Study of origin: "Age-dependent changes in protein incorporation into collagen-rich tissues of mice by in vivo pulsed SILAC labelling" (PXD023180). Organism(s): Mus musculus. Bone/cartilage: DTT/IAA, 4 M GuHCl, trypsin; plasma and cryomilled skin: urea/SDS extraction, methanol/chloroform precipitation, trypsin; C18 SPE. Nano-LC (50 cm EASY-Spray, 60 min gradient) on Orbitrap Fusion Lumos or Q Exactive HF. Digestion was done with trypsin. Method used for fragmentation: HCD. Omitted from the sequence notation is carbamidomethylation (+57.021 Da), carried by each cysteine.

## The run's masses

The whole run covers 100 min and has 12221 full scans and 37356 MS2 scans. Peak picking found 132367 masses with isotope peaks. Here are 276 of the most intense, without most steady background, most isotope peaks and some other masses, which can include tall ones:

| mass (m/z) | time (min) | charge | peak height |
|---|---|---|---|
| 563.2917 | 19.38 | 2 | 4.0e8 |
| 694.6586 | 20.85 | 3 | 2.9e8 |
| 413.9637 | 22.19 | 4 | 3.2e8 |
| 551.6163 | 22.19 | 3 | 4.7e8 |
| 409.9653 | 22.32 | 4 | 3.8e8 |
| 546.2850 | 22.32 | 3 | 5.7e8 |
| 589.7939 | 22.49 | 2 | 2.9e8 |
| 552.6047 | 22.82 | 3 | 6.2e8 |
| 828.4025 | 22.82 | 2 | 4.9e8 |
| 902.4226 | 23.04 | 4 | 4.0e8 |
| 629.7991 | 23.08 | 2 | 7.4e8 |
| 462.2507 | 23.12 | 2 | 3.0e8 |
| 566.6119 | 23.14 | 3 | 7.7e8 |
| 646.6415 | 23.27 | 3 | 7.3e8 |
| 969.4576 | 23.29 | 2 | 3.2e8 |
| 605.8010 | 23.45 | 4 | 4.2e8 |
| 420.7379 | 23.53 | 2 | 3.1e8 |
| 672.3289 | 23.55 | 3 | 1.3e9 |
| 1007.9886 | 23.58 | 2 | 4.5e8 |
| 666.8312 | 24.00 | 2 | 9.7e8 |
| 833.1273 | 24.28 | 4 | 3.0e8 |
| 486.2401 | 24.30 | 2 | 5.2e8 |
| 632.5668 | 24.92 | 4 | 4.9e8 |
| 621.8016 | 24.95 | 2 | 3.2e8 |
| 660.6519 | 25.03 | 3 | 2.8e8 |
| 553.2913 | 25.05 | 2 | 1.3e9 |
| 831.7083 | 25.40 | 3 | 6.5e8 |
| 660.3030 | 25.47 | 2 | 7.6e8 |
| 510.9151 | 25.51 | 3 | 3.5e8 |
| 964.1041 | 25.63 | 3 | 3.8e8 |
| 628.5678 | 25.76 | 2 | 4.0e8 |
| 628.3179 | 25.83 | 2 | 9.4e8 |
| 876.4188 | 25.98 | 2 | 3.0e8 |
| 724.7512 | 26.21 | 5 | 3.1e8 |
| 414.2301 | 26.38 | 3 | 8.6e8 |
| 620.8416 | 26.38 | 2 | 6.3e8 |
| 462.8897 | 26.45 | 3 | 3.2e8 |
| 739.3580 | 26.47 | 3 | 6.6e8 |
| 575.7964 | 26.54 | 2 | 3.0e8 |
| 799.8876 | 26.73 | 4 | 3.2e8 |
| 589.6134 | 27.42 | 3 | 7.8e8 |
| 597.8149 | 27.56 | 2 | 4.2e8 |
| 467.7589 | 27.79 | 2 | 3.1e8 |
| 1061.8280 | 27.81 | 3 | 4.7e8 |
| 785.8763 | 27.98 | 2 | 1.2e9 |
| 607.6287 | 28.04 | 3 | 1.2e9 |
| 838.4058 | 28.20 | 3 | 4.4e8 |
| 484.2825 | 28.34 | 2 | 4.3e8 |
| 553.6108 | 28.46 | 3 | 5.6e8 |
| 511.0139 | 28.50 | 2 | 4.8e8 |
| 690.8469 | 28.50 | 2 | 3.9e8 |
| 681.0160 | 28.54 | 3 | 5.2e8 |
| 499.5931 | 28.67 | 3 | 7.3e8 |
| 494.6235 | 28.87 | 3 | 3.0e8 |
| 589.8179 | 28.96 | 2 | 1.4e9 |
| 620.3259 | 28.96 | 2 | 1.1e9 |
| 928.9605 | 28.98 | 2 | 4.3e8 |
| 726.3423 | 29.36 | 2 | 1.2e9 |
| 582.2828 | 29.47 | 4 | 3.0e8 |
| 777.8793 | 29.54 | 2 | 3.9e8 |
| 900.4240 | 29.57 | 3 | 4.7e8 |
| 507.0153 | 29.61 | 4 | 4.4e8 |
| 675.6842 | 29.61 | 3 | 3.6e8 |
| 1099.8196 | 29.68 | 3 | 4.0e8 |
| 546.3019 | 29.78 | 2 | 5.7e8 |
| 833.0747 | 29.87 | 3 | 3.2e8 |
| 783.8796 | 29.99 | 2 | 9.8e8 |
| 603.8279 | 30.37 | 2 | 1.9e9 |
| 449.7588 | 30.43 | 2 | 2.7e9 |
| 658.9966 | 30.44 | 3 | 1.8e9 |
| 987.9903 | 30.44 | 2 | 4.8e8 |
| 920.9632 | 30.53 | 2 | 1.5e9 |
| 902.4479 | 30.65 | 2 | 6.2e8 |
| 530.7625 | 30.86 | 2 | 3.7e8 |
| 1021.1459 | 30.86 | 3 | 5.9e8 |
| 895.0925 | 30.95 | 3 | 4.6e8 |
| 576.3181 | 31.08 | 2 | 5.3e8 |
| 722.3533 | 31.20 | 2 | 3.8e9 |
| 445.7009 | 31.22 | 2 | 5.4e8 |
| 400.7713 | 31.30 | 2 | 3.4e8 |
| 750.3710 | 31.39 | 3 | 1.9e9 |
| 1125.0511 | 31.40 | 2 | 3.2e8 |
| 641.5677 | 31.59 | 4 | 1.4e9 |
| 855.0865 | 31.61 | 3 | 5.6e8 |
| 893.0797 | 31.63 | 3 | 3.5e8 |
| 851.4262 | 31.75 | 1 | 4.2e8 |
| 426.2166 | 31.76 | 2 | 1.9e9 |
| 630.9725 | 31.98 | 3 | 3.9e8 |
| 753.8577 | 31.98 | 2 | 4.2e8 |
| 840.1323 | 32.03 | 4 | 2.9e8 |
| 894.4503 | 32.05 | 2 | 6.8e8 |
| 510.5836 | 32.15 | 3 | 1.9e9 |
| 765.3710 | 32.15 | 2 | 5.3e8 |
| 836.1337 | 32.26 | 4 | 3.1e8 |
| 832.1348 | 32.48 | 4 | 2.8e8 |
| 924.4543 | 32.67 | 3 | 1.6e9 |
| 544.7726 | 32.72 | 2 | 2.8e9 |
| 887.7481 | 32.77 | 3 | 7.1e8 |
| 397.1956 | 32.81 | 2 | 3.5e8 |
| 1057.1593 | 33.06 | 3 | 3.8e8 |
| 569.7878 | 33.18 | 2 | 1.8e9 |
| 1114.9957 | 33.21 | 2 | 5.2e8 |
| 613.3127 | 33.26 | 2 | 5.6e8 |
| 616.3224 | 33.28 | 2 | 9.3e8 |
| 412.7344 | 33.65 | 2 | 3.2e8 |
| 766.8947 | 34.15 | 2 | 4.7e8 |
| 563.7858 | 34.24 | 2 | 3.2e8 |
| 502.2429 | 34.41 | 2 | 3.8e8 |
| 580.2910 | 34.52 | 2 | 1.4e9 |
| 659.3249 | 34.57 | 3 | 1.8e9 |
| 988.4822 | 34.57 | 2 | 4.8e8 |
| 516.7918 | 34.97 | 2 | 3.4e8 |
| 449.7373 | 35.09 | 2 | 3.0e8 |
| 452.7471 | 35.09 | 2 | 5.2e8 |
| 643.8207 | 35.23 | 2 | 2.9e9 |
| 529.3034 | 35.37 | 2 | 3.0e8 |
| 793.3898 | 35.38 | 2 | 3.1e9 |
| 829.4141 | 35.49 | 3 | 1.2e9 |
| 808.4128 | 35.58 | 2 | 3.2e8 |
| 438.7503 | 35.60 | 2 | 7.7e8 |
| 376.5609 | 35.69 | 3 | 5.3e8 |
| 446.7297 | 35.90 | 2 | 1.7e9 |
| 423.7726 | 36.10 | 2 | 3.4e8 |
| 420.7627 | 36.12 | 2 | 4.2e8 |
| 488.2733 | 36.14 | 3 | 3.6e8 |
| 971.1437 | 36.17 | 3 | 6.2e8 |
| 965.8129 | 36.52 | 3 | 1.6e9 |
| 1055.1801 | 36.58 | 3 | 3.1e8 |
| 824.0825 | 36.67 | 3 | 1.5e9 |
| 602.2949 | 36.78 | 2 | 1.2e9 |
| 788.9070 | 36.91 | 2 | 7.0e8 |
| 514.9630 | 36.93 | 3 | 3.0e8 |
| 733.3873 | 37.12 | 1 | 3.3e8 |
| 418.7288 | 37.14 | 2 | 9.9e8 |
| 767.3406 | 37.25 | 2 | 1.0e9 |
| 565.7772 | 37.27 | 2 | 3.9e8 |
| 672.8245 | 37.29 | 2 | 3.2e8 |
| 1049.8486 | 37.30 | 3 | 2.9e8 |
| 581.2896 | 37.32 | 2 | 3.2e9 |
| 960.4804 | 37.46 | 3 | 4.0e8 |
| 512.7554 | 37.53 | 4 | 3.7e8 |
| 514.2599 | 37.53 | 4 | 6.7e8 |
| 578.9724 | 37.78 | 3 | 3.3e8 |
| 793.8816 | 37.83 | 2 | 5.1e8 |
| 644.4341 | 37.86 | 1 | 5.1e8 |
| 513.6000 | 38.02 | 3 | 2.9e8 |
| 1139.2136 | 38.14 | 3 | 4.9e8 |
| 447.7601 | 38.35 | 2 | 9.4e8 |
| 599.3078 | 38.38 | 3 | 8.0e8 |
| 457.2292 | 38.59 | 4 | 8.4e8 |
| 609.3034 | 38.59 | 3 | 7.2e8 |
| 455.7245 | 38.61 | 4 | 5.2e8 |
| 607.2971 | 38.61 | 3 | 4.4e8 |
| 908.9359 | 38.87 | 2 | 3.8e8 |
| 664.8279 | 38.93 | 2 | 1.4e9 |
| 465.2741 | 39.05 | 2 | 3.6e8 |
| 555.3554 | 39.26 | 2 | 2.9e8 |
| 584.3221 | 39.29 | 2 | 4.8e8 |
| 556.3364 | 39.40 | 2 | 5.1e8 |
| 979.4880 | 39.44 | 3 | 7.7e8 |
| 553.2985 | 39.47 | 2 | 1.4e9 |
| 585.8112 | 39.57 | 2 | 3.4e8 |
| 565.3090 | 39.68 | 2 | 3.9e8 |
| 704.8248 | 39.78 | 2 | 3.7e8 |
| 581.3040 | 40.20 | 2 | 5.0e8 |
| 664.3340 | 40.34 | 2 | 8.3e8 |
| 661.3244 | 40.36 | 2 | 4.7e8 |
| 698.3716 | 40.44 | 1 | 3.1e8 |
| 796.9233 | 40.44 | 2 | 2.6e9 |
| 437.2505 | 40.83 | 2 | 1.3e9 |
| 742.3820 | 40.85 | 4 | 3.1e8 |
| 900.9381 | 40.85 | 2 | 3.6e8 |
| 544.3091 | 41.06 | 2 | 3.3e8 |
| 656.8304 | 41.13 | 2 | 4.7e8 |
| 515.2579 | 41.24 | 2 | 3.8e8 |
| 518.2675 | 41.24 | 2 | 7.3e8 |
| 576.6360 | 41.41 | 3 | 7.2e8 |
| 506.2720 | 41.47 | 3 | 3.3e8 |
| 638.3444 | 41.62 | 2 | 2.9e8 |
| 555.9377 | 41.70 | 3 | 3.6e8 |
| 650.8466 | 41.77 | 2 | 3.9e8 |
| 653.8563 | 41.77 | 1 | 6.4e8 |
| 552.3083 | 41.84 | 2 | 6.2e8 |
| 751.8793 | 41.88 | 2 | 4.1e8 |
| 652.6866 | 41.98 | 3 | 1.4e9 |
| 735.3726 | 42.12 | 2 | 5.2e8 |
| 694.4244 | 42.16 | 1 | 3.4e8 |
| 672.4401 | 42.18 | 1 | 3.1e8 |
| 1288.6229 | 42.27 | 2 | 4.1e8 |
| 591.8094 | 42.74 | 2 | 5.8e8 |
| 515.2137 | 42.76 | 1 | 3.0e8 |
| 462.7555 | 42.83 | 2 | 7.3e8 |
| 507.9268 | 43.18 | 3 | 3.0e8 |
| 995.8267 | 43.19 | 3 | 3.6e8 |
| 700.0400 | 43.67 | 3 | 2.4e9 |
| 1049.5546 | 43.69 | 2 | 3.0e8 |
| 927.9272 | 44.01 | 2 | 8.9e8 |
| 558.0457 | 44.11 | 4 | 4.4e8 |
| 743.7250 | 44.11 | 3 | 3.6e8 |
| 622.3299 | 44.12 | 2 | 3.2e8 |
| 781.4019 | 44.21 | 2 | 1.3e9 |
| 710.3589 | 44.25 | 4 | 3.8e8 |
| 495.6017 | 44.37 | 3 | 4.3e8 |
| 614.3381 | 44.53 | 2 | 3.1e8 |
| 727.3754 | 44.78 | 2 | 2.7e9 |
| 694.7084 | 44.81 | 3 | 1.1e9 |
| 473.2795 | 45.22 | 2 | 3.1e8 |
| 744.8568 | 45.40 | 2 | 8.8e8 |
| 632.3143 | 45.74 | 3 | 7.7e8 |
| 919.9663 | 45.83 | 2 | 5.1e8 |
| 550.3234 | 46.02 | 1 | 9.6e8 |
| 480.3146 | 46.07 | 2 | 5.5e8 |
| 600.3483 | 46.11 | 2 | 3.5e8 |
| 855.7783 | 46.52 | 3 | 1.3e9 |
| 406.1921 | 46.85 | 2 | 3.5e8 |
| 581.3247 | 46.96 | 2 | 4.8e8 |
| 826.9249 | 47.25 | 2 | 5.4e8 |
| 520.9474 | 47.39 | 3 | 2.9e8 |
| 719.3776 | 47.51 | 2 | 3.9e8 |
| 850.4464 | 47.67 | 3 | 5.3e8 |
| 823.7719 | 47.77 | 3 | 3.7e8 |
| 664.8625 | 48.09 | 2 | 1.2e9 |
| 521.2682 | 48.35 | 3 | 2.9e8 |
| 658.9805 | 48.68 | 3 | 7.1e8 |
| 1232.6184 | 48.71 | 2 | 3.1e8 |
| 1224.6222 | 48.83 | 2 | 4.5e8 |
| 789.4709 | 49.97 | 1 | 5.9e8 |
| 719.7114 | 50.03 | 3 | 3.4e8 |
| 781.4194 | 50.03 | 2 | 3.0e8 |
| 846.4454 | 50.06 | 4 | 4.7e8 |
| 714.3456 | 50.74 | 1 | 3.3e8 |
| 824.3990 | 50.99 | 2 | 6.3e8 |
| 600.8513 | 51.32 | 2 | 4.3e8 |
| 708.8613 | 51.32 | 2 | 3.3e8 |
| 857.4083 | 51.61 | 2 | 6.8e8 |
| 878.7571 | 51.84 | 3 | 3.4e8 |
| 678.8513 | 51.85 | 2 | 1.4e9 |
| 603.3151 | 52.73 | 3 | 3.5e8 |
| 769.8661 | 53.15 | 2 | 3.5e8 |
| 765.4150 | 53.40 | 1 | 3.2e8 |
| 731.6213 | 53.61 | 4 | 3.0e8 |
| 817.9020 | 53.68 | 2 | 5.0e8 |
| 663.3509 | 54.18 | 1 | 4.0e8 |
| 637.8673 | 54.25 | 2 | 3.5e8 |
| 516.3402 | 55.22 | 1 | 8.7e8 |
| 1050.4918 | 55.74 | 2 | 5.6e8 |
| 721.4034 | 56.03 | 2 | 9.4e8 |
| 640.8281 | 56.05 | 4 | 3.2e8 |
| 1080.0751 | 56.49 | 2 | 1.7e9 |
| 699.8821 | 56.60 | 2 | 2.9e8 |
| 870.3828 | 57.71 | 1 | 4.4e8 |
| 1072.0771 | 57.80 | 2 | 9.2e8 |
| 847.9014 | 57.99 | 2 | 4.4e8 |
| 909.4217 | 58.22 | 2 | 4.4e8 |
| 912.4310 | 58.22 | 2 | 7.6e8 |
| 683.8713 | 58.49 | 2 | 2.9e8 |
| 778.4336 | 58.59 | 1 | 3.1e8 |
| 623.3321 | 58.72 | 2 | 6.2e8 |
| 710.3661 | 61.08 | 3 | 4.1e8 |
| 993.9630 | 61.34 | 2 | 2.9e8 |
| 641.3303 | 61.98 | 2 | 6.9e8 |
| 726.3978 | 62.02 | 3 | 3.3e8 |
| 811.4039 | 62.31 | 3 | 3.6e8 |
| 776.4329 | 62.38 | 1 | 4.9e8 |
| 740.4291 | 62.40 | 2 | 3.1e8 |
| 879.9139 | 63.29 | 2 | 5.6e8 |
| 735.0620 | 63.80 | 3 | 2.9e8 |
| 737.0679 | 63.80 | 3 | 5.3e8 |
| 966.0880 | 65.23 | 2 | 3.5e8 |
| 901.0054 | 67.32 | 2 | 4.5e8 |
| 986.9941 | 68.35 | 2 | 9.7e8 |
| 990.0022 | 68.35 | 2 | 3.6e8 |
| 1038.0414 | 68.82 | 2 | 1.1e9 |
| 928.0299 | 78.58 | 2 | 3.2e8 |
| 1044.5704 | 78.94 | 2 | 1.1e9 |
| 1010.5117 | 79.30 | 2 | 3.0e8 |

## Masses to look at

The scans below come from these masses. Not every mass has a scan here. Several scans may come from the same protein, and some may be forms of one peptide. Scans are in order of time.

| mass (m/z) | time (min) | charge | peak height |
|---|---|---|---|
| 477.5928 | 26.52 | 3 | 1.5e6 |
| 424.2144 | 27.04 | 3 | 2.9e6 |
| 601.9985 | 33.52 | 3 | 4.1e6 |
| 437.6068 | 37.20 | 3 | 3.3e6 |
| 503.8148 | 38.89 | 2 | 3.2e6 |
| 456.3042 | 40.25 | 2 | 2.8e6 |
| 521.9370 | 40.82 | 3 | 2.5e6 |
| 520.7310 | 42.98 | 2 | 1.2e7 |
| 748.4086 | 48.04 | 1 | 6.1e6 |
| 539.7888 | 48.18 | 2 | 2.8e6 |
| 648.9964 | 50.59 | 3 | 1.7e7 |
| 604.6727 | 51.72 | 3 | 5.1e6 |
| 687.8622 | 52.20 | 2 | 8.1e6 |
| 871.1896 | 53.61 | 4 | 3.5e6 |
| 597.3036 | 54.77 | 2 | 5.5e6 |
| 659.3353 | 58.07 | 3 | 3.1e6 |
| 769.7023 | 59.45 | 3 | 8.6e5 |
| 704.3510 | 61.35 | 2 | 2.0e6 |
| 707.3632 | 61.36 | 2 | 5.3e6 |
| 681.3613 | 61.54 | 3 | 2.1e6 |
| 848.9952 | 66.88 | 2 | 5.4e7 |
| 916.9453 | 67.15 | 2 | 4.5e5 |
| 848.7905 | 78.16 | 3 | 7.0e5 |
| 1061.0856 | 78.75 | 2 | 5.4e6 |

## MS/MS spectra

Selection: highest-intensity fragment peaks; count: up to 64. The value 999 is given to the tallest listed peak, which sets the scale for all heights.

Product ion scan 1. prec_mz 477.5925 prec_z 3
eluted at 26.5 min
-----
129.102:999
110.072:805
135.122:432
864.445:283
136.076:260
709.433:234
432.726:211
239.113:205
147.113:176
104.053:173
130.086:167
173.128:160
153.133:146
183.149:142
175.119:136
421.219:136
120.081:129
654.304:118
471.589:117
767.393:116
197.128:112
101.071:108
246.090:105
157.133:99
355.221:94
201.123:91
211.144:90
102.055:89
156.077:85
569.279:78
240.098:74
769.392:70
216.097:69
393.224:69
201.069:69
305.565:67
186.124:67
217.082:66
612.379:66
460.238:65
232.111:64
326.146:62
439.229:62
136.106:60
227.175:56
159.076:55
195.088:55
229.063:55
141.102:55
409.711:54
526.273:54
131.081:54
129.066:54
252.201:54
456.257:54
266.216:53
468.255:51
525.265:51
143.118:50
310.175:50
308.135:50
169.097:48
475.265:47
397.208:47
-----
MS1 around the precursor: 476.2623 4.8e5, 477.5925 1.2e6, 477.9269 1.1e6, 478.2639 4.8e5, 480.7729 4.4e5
First choice: HTSIKPLEQSYK [99%]
Fragment matches:
- 101.071: Q immonium
- 102.055: E immonium
- 110.072: H immonium
- 129.102: y1-H2O
- 130.086: y1-NH3
- 136.076: Y immonium
- 147.113: y1
- 239.113: b2
- 308.135: b3-H2O
- 310.175: y2
- 326.146: b3
- 397.208: y3
- 421.219: b4-H2O
- 432.726: y7^2+
- 439.229: b4
- 471.589: precursor-H2O^3+
- 525.265: y4
- 654.304: y5
- 767.393: y6
- 864.445: y7

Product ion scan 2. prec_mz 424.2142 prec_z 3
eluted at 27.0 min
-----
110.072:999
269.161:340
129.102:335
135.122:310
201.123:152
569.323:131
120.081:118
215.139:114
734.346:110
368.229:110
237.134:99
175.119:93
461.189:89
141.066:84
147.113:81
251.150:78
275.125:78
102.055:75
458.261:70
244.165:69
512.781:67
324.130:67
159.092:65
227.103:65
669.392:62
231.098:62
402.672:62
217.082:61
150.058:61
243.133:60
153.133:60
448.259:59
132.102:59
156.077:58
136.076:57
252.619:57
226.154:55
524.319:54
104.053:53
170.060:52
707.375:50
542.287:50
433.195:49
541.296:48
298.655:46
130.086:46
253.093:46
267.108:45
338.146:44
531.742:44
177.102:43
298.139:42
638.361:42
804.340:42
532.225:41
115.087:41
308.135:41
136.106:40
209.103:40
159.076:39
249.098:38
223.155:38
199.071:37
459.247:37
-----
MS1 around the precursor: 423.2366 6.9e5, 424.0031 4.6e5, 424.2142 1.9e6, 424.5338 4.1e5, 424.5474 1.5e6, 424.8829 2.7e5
First choice: ADHHATNGVVHL [99%]
Fragment matches:
- 110.072: H immonium
- 132.102: y1
- 159.076: a2
- 231.098: b4^2+
- 251.150: y2-H2O
- 269.161: y2
- 308.135: b6-H2O^2+
- 324.130: b3
- 368.229: y3
- 402.672: b8^2+
- 433.195: a4
- 461.189: b4
- 524.319: y5
- 532.225: b5
- 638.361: y6
- 804.340: b8

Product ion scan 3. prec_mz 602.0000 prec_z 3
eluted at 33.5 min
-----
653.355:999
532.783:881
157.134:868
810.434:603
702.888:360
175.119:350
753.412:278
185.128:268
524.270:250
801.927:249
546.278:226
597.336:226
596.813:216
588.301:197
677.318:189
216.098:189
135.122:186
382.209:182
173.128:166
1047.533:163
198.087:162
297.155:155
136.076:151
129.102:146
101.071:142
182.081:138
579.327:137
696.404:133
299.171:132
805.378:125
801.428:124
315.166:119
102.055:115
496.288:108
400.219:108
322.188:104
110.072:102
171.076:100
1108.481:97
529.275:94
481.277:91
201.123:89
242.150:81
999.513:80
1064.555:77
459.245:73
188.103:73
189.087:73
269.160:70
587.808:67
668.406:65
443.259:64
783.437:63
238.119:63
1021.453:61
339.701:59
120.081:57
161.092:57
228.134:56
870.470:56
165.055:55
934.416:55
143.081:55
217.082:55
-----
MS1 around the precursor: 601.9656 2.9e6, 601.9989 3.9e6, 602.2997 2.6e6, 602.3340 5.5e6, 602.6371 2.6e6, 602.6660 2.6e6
First choice: AINTVLQPPANRPQER [99%]
Fragment matches:
- 101.071: Q immonium
- 102.055: E immonium
- 157.134: a2
- 173.128: TV-CO internal
- 175.119: y1
- 185.128: b2
- 188.103: NT-CO internal
- 198.087: NT-H2O internal
- 201.123: TV internal
- 216.098: NT internal
- 228.134: IN internal
- 242.150: LQ internal
- 297.155: NTV-H2O internal
- 299.171: b3
- 315.166: NTV internal
- 382.209: b4-H2O
- 400.219: b4
- 481.277: b5-H2O
- 524.270: y9-NH3^2+
- 529.275: y4
- 532.783: y9^2+
- 587.808: y10-H2O^2+
- 588.301: y10-NH3^2+
- 596.813: y10^2+
- 653.355: y11^2+
- 702.888: y12^2+
- 753.412: y13^2+
- 801.428: y14-H2O^2+
- 801.927: y14-NH3^2+
- 810.434: y14^2+
- 1047.533: y9-NH3
- 1064.555: y9

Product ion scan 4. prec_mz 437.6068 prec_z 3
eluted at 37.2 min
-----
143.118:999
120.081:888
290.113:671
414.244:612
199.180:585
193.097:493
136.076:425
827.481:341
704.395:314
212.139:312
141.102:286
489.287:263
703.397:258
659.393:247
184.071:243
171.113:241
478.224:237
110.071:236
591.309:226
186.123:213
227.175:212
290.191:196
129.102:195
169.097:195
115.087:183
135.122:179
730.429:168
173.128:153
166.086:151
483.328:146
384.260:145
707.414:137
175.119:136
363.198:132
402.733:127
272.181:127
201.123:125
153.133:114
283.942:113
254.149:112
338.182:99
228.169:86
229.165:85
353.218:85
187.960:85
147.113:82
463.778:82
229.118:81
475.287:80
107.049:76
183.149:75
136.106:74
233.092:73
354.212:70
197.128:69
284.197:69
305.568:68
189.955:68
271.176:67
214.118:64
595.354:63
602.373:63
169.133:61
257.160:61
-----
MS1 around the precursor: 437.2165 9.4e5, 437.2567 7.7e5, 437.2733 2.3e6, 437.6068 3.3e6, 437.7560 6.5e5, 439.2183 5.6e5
First choice: IIKQPGASLARR isolated at M+1 [65%]
Fragment matches:
- 169.133: b3-H2O^2+
- 175.119: y1
- 199.180: a2
- 227.175: b2
- 414.244: y8^2+
- 483.328: b4
- 602.373: y5
- 730.429: y7
- 827.481: y8

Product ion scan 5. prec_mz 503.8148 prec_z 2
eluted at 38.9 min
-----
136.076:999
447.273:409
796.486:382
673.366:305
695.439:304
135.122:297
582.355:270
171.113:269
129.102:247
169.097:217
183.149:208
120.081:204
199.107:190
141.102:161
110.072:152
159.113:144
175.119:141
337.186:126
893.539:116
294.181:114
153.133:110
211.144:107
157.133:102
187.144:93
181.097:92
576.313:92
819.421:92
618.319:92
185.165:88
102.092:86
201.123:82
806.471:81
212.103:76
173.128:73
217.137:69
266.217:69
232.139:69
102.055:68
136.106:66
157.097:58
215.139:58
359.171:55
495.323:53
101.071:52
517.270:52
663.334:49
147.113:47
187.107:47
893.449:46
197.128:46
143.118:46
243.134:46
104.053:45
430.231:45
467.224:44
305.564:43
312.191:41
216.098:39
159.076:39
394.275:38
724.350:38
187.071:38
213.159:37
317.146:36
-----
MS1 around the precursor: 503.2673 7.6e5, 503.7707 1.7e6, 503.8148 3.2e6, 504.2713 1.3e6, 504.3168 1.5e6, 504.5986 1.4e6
First choice: IPTISTQLK(+6.02) [99%]
Fragment matches:
- 101.071: Q immonium
- 135.122: y1-H2O
- 136.106: y1-NH3
- 153.133: y1
- 183.149: a2
- 211.144: b2
- 266.217: y2
- 294.181: b3-H2O
- 312.191: b3
- 317.146: STQ internal
- 394.275: y3
- 430.231: ISTQ internal
- 447.273: y8^2+
- 495.323: y4
- 582.355: y5
- 695.439: y6
- 796.486: y7
- 893.539: y8

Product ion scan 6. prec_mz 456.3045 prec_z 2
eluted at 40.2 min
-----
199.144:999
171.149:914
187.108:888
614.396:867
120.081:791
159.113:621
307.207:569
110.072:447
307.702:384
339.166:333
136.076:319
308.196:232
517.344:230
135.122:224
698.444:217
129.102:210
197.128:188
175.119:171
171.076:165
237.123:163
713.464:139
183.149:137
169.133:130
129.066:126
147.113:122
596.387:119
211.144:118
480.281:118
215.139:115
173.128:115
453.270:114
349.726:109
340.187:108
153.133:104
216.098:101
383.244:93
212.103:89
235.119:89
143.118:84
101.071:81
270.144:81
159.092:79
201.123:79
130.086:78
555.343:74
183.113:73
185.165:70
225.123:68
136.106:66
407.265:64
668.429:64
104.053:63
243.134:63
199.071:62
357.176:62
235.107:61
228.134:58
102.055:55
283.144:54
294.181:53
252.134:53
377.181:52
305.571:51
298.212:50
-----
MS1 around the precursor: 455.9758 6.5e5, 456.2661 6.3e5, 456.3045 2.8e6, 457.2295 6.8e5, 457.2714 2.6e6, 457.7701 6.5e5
First choice: VVVPPLPGK(+6.02) [99%]
Fragment matches:
- 135.122: y1-H2O
- 136.106: y1-NH3
- 153.133: y1
- 171.149: a2
- 199.144: b2
- 294.181: VPP internal
- 298.212: b3
- 307.207: y3
- 307.702: y6^2+
- 308.196: PPL internal
- 407.265: VPPL internal
- 517.344: y5
- 614.396: y6
- 713.464: y7

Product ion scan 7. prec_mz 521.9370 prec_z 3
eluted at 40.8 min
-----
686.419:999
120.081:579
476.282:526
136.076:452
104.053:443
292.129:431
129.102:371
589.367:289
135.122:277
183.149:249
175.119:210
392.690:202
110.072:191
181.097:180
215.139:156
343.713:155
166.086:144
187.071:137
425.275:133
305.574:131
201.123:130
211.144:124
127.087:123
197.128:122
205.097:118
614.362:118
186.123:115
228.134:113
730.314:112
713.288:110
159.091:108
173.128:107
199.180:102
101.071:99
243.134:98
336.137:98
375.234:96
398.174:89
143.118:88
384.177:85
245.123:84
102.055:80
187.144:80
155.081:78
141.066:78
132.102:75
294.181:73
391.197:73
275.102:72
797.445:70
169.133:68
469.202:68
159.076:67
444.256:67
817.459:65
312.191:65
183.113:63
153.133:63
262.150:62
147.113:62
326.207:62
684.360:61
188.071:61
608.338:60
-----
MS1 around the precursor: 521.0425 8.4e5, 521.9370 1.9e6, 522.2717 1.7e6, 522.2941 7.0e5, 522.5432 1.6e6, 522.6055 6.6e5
First choice: QGGKDFNMPLTISR [99%]
Fragment matches:
- 101.071: a1
- 104.053: M immonium
- 120.081: F immonium
- 175.119: y1
- 245.123: y2-NH3
- 262.150: y2
- 294.181: PLT-H2O internal
- 312.191: PLT internal
- 343.713: y6^2+
- 375.234: y3
- 391.197: KDF internal
- 425.275: PLTI internal
- 469.202: b5-NH3
- 476.282: y4
- 589.367: y5
- 686.419: y6
- 730.314: b7-NH3
- 817.459: y7

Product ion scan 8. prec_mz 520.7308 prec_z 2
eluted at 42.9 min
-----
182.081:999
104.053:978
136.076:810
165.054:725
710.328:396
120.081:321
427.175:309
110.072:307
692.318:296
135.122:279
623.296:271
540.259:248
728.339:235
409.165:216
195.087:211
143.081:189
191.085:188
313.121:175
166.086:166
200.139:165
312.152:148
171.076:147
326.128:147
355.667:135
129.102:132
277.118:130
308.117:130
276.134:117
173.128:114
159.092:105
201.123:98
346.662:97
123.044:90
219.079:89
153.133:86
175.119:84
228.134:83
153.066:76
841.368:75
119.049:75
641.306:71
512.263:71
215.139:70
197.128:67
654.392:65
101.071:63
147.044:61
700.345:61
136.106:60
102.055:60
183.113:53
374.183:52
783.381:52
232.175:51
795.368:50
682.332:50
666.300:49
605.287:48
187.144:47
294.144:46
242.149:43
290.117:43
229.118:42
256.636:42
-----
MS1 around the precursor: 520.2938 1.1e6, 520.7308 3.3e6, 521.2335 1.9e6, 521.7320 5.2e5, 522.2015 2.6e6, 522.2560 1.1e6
First choice: HGMTLTSMY [99%]
Fragment matches:
- 104.053: M immonium
- 110.072: H immonium
- 136.076: Y immonium
- 182.081: y1
- 187.144: TL-CO internal
- 191.085: SM-CO internal
- 195.087: b2
- 197.128: TL-H2O internal
- 215.139: TL internal
- 219.079: SM internal
- 290.117: GMT internal
- 308.117: b3-H2O
- 312.152: b6-H2O^2+
- 313.121: y2
- 326.128: b3
- 355.667: b7-H2O^2+
- 409.165: b4-H2O
- 427.175: b4
- 512.263: a5
- 540.259: b5
- 623.296: b6-H2O
- 641.306: b6
- 700.345: a7
- 710.328: b7-H2O
- 728.339: b7
- 841.368: b8-H2O

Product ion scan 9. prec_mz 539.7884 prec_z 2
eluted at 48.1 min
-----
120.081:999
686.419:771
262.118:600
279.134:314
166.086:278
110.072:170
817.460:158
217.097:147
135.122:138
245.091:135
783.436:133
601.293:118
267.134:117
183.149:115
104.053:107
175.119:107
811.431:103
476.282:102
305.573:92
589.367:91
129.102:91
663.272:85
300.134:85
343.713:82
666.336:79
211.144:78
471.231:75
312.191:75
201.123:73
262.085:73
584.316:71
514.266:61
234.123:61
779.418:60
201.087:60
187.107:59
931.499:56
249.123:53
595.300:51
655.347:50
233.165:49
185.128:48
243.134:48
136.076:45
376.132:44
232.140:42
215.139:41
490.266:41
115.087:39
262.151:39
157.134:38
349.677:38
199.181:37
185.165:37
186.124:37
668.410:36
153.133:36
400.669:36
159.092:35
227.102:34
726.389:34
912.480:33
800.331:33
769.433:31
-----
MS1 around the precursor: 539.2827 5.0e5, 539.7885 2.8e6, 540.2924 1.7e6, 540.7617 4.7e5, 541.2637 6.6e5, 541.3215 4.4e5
Compared with scan 7, the neutral mass is about 485.23 Da lighter. The peaks in common include scan 7's y1, y2, y4, y5, y6, y6^2+ and y7.
First choice: FNMPLTISR [99%]
Fragment matches:
- 104.053: M immonium
- 120.081: F immonium
- 175.119: y1
- 183.149: PL-CO internal
- 201.123: IS internal
- 211.144: PL internal
- 215.139: LT internal
- 234.123: a2
- 245.091: b2-NH3
- 262.118: b2
- 262.151: y2
- 312.191: PLT internal
- 343.713: y6^2+
- 376.132: b3-NH3
- 476.282: y4
- 589.367: y5
- 668.410: y6-H2O
- 686.419: y6
- 817.460: y7
- 931.499: y8

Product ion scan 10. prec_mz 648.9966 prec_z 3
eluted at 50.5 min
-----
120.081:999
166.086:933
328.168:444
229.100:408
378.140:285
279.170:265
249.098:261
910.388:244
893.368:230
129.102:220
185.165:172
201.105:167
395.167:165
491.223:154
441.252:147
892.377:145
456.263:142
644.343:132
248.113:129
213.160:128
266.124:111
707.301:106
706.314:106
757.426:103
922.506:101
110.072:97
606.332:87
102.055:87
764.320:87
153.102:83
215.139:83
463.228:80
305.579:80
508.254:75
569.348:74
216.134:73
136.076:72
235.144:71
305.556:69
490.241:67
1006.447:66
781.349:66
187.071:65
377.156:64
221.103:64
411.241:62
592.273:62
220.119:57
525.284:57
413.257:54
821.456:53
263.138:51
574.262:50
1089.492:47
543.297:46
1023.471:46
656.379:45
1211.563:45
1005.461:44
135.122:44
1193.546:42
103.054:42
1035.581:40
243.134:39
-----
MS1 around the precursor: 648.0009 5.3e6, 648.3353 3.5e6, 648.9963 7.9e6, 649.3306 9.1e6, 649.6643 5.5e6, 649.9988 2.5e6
First choice: QHEITDGEITSKPMVLF [99%]
Fragment matches:
- 102.055: E immonium
- 110.072: H immonium
- 120.081: F immonium
- 166.086: y1
- 185.165: VL-CO internal
- 187.071: GE internal
- 201.105: PM-CO internal
- 213.160: VL internal
- 215.139: IT internal
- 216.134: SK internal
- 229.100: PM internal
- 243.134: EI internal
- 248.113: b2-H2O
- 249.098: b2-NH3
- 266.124: b2
- 279.170: y2
- 328.168: PMV internal
- 377.156: b3-H2O
- 378.140: b3-NH3
- 395.167: b3
- 441.252: PMVL internal
- 456.263: KPMV internal
- 490.241: b4-H2O
- 491.223: b4-NH3
- 508.254: b4
- 592.273: b5-NH3
- 606.332: y5
- 706.314: b6-H2O
- 707.301: b6-NH3
- 764.320: b7-NH3
- 781.349: b7
- 821.456: y7
- 892.377: b8-H2O
- 893.368: b8-NH3
- 910.388: b8
- 922.506: y8
- 1005.461: b9-H2O
- 1006.447: b9-NH3
- 1023.471: b9
- 1035.581: y9
- 1193.546: b11-H2O
- 1211.563: b11

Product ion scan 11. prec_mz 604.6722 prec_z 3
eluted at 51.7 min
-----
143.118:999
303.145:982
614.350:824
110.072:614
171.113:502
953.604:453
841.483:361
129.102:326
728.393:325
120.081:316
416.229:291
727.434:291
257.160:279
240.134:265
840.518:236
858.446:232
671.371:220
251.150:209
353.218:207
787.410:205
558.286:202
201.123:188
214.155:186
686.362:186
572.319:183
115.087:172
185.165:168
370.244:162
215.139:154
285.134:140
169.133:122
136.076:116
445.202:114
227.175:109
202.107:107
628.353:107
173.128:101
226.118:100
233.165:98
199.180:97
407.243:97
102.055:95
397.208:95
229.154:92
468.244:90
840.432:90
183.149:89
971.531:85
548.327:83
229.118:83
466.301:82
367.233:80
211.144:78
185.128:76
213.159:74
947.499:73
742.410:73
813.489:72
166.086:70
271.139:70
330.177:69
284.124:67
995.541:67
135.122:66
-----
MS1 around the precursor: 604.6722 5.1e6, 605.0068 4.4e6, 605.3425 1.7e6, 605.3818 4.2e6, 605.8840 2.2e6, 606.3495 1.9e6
First choice: AVISNKDILATNGVIHF [99%]
Fragment matches:
- 110.072: H immonium
- 120.081: F immonium
- 143.118: a2
- 166.086: y1
- 171.113: b2
- 173.128: IS-CO internal
- 185.128: LA internal
- 185.165: VI-CO internal
- 199.180: IL-CO internal
- 201.123: IS internal
- 213.159: VI internal
- 227.175: IL internal
- 229.118: DI internal
- 251.150: IH internal
- 271.139: NGV internal
- 285.134: y2-H2O
- 303.145: y2
- 330.177: SNK internal
- 353.218: b4-H2O
- 407.243: GVIH internal
- 416.229: y3
- 445.202: SNKD internal
- 468.244: b5-NH3
- 572.319: y5
- 686.362: y6
- 728.393: b7
- 787.410: y7
- 840.432: y8-H2O
- 841.483: b8
- 858.446: y8
- 971.531: y9

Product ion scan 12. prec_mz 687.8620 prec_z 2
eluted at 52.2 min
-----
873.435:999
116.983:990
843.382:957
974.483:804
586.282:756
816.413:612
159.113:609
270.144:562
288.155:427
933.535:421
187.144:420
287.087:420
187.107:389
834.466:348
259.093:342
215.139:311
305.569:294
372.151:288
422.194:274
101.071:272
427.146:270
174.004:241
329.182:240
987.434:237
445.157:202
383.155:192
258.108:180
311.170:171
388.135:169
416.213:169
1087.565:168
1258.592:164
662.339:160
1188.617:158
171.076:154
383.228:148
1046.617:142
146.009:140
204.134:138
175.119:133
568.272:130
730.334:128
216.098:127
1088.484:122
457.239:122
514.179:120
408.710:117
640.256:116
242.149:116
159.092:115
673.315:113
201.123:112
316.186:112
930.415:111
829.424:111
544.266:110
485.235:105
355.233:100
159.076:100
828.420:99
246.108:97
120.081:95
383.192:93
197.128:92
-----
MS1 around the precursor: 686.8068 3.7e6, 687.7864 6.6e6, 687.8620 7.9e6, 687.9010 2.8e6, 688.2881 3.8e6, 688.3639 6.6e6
First choice: SVTLTGPGPWGFR [99%]
Fragment matches:
- 120.081: F immonium
- 159.092: W immonium
- 159.113: a2
- 175.119: y1
- 187.107: b2
- 270.144: b3-H2O
- 288.155: b3
- 316.186: TLT internal
- 383.228: b4-H2O
- 408.710: y7^2+
- 662.339: y5
- 816.413: y7
- 873.435: y8
- 974.483: y9
- 1087.565: y10
- 1188.617: y11

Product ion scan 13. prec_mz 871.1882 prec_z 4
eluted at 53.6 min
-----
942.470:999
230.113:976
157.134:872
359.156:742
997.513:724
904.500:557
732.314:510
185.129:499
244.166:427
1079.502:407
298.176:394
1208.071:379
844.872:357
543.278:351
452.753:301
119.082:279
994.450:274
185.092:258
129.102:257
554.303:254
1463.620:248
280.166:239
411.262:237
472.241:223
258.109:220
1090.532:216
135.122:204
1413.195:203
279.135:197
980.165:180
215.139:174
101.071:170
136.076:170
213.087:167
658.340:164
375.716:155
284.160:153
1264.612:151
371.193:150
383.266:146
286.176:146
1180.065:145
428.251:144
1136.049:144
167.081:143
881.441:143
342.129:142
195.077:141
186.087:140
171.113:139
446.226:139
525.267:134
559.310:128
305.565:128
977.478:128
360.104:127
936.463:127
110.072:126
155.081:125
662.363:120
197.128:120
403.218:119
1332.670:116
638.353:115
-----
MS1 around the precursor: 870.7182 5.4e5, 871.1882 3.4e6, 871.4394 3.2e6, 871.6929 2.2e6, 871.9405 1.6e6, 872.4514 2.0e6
First choice: AITQELPSLLGSIGLGKNPGAPNCDKTGCGETPK isolated at M+1 [90%]
Fragment matches:
- 101.071: Q immonium
- 129.102: y1-H2O
- 157.134: a2
- 185.129: b2
- 244.166: y2
- 280.166: LPS-H2O internal
- 286.176: b3
- 298.176: LPS internal
- 359.156: TQE internal
- 371.193: QEL internal
- 411.262: LPSL internal
- 472.241: ITQE internal
- 525.267: b5-H2O
- 543.278: b5
- 638.353: b6-H2O
- 732.314: y13^2+
- 844.872: y16^2+
- 942.470: y28^3+
- 977.478: y9
- 980.165: y29^3+
- 994.450: y19^2+
- 1079.502: y21^2+
- 1136.049: y22^2+
- 1208.071: y24^2+
- 1264.612: y25^2+
- 1413.195: y28^2+
- 1463.620: y13

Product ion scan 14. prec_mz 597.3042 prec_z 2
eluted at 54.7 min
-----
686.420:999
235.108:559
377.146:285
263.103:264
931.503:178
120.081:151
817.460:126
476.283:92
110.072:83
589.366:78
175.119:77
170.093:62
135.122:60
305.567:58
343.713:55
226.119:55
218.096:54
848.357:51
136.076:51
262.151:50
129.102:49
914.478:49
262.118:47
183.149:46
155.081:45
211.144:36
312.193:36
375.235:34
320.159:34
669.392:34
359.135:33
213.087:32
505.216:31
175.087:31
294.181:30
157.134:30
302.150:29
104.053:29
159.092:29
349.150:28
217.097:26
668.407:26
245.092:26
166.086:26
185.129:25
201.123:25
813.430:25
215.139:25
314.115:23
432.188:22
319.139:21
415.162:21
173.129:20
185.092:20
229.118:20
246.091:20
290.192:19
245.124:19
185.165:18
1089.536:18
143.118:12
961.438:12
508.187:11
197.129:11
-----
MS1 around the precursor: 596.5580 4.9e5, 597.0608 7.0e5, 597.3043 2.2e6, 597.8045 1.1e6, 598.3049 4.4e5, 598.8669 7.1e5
Against scan 9, this peptide measures about 115.03 Da heavier. The peaks in common include that scan's y1, y2, y4, y5, y6, y6^2+, y7 and y8. Shifted by that mass: scan 9's b2 to 377.146 (b3 here).
First choice: DFNMPLTISR [99%]
Fragment matches:
- 104.053: M immonium
- 120.081: F immonium
- 173.129: IS-CO internal
- 175.119: y1
- 183.149: PL-CO internal
- 197.129: LT-H2O internal
- 201.123: IS internal
- 211.144: PL internal
- 215.139: LT internal
- 218.096: NM-CO internal
- 235.108: a2
- 245.092: b2-H2O
- 245.124: y2-NH3
- 246.091: NM internal
- 262.118: FN internal
- 262.151: y2
- 263.103: b2
- 294.181: PLT-H2O internal
- 312.193: PLT internal
- 343.713: y6^2+
- 349.150: a3
- 359.135: b3-H2O
- 375.235: y3
- 377.146: b3
- 476.283: y4
- 508.187: b4
- 589.366: y5
- 668.407: y6-H2O
- 669.392: y6-NH3
- 686.420: y6
- 817.460: y7
- 914.478: y8-NH3
- 931.503: y8

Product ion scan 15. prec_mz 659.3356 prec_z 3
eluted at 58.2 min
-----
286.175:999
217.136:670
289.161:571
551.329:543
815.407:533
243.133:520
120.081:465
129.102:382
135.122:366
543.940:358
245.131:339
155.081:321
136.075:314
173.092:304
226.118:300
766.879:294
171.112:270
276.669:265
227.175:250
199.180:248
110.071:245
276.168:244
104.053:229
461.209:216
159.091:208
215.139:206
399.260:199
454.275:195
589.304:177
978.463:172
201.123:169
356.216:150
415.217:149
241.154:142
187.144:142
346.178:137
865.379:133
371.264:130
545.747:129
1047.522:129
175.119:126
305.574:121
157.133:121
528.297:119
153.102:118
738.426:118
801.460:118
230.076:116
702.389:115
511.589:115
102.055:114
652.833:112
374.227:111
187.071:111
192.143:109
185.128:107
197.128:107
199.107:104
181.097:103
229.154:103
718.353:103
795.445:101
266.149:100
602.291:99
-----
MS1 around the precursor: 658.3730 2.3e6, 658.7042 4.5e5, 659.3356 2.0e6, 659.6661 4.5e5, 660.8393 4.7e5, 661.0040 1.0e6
First choice: MLTPPMGTVMDVLKGDNR isolated at M+1 [99%]
Fragment matches:
- 104.053: M immonium
- 175.119: y1
- 217.136: a2
- 245.131: b2
- 289.161: y2
- 346.178: b3
- 461.209: y4
- 543.940: y15^3+
- 589.304: y5
- 652.833: y12^2+
- 702.389: y6
- 718.353: y13^2+
- 766.879: y14^2+
- 801.460: y7
- 815.407: y15^2+
- 1047.522: y9

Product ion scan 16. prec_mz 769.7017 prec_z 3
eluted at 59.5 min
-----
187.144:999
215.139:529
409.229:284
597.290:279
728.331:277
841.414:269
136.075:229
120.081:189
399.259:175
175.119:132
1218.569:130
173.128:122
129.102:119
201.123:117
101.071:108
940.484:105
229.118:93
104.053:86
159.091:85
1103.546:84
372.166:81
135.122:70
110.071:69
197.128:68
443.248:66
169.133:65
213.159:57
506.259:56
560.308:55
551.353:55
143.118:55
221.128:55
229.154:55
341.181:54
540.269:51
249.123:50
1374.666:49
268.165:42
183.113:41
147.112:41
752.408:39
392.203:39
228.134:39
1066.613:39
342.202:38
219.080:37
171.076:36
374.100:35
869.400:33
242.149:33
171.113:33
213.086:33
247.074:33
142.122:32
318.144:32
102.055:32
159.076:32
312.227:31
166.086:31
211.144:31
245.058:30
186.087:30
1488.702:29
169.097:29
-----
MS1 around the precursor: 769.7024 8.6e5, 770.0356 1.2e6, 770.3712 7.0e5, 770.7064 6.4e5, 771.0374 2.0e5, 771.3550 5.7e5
First choice: TIIDMSSANGVDYVIMGMPHR [99%]
Fragment matches:
- 104.053: M immonium
- 110.071: H immonium
- 136.075: Y immonium
- 159.076: SA internal
- 175.119: y1
- 186.087: AN internal
- 187.144: a2
- 197.128: b2-H2O
- 201.123: ID-CO internal
- 213.159: VI internal
- 215.139: b2
- 219.080: MS internal
- 229.118: ID internal
- 247.074: DM internal
- 342.202: IID internal
- 392.203: y3-NH3
- 409.229: y3
- 443.248: b4
- 540.269: y4
- 597.290: y5
- 728.331: y6
- 841.414: y7
- 940.484: y8
- 1103.546: y9
- 1218.569: y10
- 1374.666: y12
- 1488.702: y13

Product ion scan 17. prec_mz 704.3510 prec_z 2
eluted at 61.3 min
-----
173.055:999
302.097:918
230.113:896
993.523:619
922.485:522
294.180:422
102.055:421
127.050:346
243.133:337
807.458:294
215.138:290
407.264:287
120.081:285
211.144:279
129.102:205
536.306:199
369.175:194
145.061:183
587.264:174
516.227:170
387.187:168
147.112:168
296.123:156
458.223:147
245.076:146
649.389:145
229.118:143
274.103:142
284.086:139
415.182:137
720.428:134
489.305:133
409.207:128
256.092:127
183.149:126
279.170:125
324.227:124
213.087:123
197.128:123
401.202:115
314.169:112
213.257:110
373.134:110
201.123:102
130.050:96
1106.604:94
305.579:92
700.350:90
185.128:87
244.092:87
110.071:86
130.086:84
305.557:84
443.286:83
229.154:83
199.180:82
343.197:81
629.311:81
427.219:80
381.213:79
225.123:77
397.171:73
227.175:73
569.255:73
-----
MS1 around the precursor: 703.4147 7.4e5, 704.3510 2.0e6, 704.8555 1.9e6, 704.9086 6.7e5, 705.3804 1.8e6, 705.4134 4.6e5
First choice: GDELADSALEIFK [99%]
Fragment matches:
- 102.055: E immonium
- 120.081: F immonium
- 129.102: y1-H2O
- 130.086: y1-NH3
- 145.061: a2
- 147.112: y1
- 173.055: b2
- 185.128: LA internal
- 215.138: EL-CO internal
- 225.123: EL-H2O internal
- 243.133: EL internal
- 245.076: DE internal
- 274.103: a3
- 284.086: b3-H2O
- 294.180: y2
- 302.097: b3
- 314.169: ELA internal
- 387.187: a4
- 397.171: b4-H2O
- 401.202: SALE internal
- 407.264: y3
- 415.182: b4
- 536.306: y4
- 649.389: y5
- 720.428: y6
- 807.458: y7
- 922.485: y8
- 993.523: y9
- 1106.604: y10

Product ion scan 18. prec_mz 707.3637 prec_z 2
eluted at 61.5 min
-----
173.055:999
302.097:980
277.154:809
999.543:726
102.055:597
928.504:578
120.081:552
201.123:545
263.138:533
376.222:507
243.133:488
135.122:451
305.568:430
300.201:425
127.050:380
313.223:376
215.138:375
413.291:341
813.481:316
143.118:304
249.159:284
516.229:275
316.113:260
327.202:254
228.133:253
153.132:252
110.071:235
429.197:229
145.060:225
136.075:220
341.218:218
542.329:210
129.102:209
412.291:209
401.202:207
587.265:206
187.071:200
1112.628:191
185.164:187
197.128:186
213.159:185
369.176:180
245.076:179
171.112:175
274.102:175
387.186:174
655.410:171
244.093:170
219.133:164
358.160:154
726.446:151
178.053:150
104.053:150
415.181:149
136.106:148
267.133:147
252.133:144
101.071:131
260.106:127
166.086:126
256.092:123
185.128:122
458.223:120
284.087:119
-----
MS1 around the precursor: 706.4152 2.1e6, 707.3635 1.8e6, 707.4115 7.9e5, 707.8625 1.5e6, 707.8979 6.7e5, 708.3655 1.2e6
Compared with scan 17, this peptide measures about 6.03 Da heavier. The peaks in common include scan 17's b2, b3 and b4. Moved by the same mass: scan 17's y1 to 153.132, y2 to 300.201, y4 to 542.329, y5 to 655.410, y6 to 726.446.
First choice: GDELADSALEIFK(+6.02) [99%]
Fragment matches:
- 102.055: E immonium
- 120.081: F immonium
- 135.122: y1-H2O
- 136.106: y1-NH3
- 145.060: a2
- 153.132: y1
- 173.055: b2
- 274.102: a3
- 284.087: b3-H2O
- 300.201: y2
- 302.097: b3
- 358.160: DEL internal
- 387.186: a4
- 401.202: SALE internal
- 415.181: b4
- 429.197: DELA internal
- 542.329: y4
- 655.410: y5
- 726.446: y6
- 813.481: y7
- 928.504: y8
- 999.543: y9
- 1112.628: y10

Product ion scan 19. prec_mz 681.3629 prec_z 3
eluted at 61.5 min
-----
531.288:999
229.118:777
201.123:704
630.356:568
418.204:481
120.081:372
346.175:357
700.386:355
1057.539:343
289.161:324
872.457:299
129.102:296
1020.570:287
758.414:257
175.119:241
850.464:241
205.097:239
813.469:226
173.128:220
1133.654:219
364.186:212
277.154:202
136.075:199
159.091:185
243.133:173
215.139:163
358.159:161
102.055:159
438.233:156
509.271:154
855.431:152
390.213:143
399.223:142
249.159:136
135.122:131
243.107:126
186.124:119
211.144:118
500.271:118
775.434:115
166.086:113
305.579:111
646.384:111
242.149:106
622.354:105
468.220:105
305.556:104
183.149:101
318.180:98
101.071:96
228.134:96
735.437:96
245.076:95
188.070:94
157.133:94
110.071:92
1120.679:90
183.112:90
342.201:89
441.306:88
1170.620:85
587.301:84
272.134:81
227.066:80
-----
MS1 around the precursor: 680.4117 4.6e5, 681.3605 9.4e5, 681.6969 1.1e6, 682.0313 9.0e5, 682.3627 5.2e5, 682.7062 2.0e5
First choice: KEEISLLEDLNQVIENR [99%]
Fragment matches:
- 101.071: Q immonium
- 102.055: E immonium
- 175.119: y1
- 272.134: y2-NH3
- 289.161: y2
- 342.201: VIE internal
- 358.159: LED internal
- 418.204: y3
- 500.271: b4
- 531.288: y4
- 587.301: b5
- 630.356: y5
- 700.386: b6
- 758.414: y6
- 813.469: b7
- 855.431: y7-NH3
- 872.457: y7
- 1057.539: b9
- 1170.620: b10

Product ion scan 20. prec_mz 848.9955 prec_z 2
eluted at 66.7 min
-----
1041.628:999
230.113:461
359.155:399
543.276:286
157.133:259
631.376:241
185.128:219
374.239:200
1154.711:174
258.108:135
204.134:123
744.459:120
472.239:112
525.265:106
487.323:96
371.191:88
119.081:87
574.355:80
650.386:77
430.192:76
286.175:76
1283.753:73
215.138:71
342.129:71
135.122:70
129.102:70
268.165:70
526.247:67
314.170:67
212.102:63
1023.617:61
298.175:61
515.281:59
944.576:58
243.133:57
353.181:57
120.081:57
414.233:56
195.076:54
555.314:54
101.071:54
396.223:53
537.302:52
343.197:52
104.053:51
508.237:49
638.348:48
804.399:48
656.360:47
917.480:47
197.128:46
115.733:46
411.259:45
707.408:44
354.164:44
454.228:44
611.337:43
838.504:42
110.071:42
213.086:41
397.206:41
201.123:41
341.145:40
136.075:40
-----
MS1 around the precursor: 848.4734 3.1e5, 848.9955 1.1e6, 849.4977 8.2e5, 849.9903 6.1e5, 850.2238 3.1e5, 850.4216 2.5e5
First choice: AITQELPSLLGSIGLGK [99%]
Fragment matches:
- 101.071: Q immonium
- 129.102: y1-H2O
- 157.133: a2
- 185.128: b2
- 197.128: IT-H2O internal
- 201.123: SL internal
- 204.134: y2
- 212.102: TQ-H2O internal
- 215.138: IT internal
- 230.113: TQ internal
- 243.133: EL internal
- 258.108: QE internal
- 268.165: b3-H2O
- 286.175: b3
- 298.175: LPS internal
- 341.145: TQE-H2O internal
- 343.197: ITQ internal
- 353.181: QEL-H2O internal
- 359.155: TQE internal
- 371.191: QEL internal
- 374.239: y4
- 396.223: b4-H2O
- 397.206: b4-NH3
- 411.259: LPSL internal
- 414.233: b4
- 472.239: ITQE internal
- 487.323: y5
- 515.281: a5
- 525.265: b5-H2O
- 526.247: b5-NH3
- 543.276: b5
- 555.314: PSLLGS internal
- 574.355: y6
- 631.376: y7
- 638.348: b6-H2O
- 656.360: b6
- 744.459: y8
- 944.576: y10
- 1023.617: y11-H2O
- 1041.628: y11
- 1154.711: y12
- 1283.753: y13

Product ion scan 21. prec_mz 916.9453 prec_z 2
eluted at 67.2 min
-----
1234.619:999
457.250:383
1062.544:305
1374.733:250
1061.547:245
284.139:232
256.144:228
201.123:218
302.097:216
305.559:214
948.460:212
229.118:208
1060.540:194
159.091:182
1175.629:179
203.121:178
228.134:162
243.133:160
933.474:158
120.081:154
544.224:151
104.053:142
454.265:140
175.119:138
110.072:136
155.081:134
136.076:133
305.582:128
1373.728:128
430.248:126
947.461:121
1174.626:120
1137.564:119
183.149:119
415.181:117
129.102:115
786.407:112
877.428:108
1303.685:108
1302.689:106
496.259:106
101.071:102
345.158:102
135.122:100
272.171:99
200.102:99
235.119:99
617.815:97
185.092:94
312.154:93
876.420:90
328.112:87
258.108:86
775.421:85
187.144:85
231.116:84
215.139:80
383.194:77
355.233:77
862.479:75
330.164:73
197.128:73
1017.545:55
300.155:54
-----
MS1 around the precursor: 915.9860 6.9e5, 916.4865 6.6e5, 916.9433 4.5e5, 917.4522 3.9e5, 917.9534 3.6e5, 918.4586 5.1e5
First choice: LDSPWPGFFTLDGQPR [90%]
Fragment matches:
- 101.071: Q immonium
- 120.081: F immonium
- 159.091: W immonium
- 175.119: y1
- 201.123: a2
- 229.118: b2
- 272.171: y2
- 312.154: TLD-H2O internal
- 330.164: TLD internal
- 457.250: y4
- 617.815: y11^2+
- 786.407: y7
- 933.474: y8
- 1062.544: y9-H2O
- 1137.564: y10
- 1234.619: y11

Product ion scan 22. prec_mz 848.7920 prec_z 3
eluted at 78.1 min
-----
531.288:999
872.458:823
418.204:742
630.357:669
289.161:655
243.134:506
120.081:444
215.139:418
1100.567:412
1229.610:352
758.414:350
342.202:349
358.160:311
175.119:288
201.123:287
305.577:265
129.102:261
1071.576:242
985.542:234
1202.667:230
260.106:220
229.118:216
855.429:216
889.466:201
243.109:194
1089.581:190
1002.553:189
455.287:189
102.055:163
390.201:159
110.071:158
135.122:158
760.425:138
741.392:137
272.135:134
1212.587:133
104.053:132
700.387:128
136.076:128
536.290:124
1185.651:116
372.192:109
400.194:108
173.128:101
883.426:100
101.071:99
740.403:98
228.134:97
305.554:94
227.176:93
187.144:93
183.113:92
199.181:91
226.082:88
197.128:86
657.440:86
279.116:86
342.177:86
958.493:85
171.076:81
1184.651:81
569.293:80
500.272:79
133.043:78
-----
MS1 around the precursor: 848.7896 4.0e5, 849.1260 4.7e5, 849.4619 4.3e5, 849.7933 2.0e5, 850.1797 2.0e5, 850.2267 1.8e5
Against scan 19, this peptide measures about 502.29 Da heavier. The peaks in common include scan 19's y1, y2, y3, y4, y5, y6 and y7. Moved by the same mass: scan 19's b4 to 1002.553 (b8 here), b5 to 1089.581 (b9 here), b6 to 1202.667 (b10 here).
First choice: ELFLKEEISLLEDLNQVIENR [99%]
Fragment matches:
- 101.071: Q immonium
- 102.055: a1
- 120.081: F immonium
- 173.128: IS-CO internal
- 175.119: y1
- 183.113: IS-H2O internal
- 199.181: LL-CO internal
- 201.123: IS internal
- 215.139: a2
- 227.176: LL internal
- 228.134: LN internal
- 229.118: DL internal
- 243.109: NQ internal
- 243.134: b2
- 272.135: y2-NH3
- 289.161: y2
- 342.177: NQV internal
- 342.202: VIE internal
- 358.160: LED internal
- 372.192: b3-H2O
- 390.201: b3
- 400.194: y3-H2O
- 418.204: y3
- 500.272: LKEE internal
- 531.288: y4
- 536.290: b9-H2O^2+
- 630.357: y5
- 740.403: y6-H2O
- 741.392: y6-NH3
- 758.414: y6
- 760.425: b6
- 855.429: y7-NH3
- 872.458: y7
- 889.466: b7
- 985.542: y8
- 1002.553: b8
- 1071.576: b9-H2O
- 1089.581: b9
- 1100.567: y9
- 1184.651: b10-H2O
- 1185.651: b10-H2O 13C
- 1202.667: b10
- 1212.587: y10-NH3
- 1229.610: y10

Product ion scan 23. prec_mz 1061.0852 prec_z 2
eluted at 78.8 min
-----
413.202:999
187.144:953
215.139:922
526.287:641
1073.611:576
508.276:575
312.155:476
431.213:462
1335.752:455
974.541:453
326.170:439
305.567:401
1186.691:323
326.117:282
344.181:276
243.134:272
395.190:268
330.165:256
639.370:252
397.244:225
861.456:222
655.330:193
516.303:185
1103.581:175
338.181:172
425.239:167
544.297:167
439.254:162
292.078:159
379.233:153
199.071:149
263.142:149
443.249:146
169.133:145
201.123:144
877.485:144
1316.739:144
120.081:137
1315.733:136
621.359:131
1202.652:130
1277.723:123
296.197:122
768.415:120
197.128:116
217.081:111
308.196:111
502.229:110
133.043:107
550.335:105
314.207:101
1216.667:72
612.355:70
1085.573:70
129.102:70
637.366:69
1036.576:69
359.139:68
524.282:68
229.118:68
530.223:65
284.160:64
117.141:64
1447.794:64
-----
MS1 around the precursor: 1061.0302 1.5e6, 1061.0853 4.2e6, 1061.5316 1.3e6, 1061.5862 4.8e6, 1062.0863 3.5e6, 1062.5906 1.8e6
First choice: TIESILEPVAQQISHLVIM [90%]
Fragment matches:
- 187.144: a2
- 197.128: b2-H2O
- 199.071: ES-H2O internal
- 201.123: SI internal
- 215.139: b2
- 217.081: ES internal
- 243.134: IE internal
- 263.142: y2
- 296.197: SIL-H2O internal
- 312.155: IES-H2O internal
- 314.207: SIL internal
- 326.170: b3-H2O
- 330.165: IES internal
- 338.181: ISH internal
- 344.181: b3
- 413.202: b4-H2O
- 431.213: b4
- 439.254: LEPV internal
- 443.249: IESI internal
- 516.303: a5
- 524.282: PVAQQ internal
- 526.287: b5-H2O
- 544.297: b5
- 612.355: y5
- 637.366: PVAQQI internal
- 639.370: b6-H2O
- 768.415: b7-H2O
- 1335.752: y12

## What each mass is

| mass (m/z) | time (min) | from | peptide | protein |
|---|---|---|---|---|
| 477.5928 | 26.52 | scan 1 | HTSIKPLEQSYK | Srl |
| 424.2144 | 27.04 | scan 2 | ADHHATNGVVHL | Tgfbi |
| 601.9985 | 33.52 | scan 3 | AINTVLQPPANRPQER | Tgfbi |
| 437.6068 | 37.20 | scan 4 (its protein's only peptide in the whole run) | IIKQPGASLARR isolated at M+1 (uncertain) | Hdc, if the peptide is right (rests on one peptide) |
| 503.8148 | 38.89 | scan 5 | IPTISTQLK(+6.02) | Vcl |
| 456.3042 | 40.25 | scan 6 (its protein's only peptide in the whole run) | VVVPPLPGK(+6.02) | Snx3 (rests on one peptide) |
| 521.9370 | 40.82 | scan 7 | QGGKDFNMPLTISR | Ldb3 |
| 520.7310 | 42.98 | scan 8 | HGMTLTSMY | Tgfbi |
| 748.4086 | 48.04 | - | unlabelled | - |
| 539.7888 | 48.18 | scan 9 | FNMPLTISR | Ldb3 |
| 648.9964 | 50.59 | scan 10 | QHEITDGEITSKPMVLF | Srl |
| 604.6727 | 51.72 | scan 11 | AVISNKDILATNGVIHF | Tgfbi |
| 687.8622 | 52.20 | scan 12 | SVTLTGPGPWGFR | Ldb3 |
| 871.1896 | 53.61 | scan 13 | AITQELPSLLGSIGLGKNPGAPNCDKTGCGETPK isolated at M+1 | Srl |
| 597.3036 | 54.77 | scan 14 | DFNMPLTISR | Ldb3 |
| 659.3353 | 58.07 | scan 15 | MLTPPMGTVMDVLKGDNR isolated at M+1 | Tgfbi |
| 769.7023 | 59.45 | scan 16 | TIIDMSSANGVDYVIMGMPHR | Ogdh |
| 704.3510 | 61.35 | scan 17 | GDELADSALEIFK | Tgfbi |
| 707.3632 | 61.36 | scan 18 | GDELADSALEIFK(+6.02) | Tgfbi |
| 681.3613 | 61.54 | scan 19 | KEEISLLEDLNQVIENR | Srl |
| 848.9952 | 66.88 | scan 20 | AITQELPSLLGSIGLGK | Srl |
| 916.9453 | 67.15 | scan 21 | LDSPWPGFFTLDGQPR | Ogdh |
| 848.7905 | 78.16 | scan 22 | ELFLKEEISLLEDLNQVIENR | Srl |
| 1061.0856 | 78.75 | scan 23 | TIESILEPVAQQISHLVIM | Vcl |

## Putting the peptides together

- Scans 1, 10, 13, 19, 20 and 22: 6 peptides of Sarcalumenin (Srl, Q7TQ48). These scans cover residues 64-75, 81-97, 304-324 and 433-466 of its 472 residues.
- Scans 2, 3, 8, 11, 15, 17 and 18: 6 peptides of Transforming growth factor-beta-induced protein ig-h3 (Tgfbi, P82198). These scans cover residues 187-195, 220-231, 350-366, 497-514 and 627-655 of its 683 residues.
- Scans 5 and 23: 2 peptides of Vinculin (Vcl, Q64727). These scans cover residues 8-26 and 988-996 of its 1066 residues.
- Scans 7, 9, 12 and 14: 4 peptides of LIM domain-binding protein 3 (Ldb3, Q9JKS4). These scans cover residues 4-16 and 18-31 of its 723 residues.
- Scans 16 and 21: 2 peptides of 2-oxoglutarate dehydrogenase complex component E1 (Ogdh, Q60597). These scans cover residues 292-312 and 585-600 of its 1023 residues.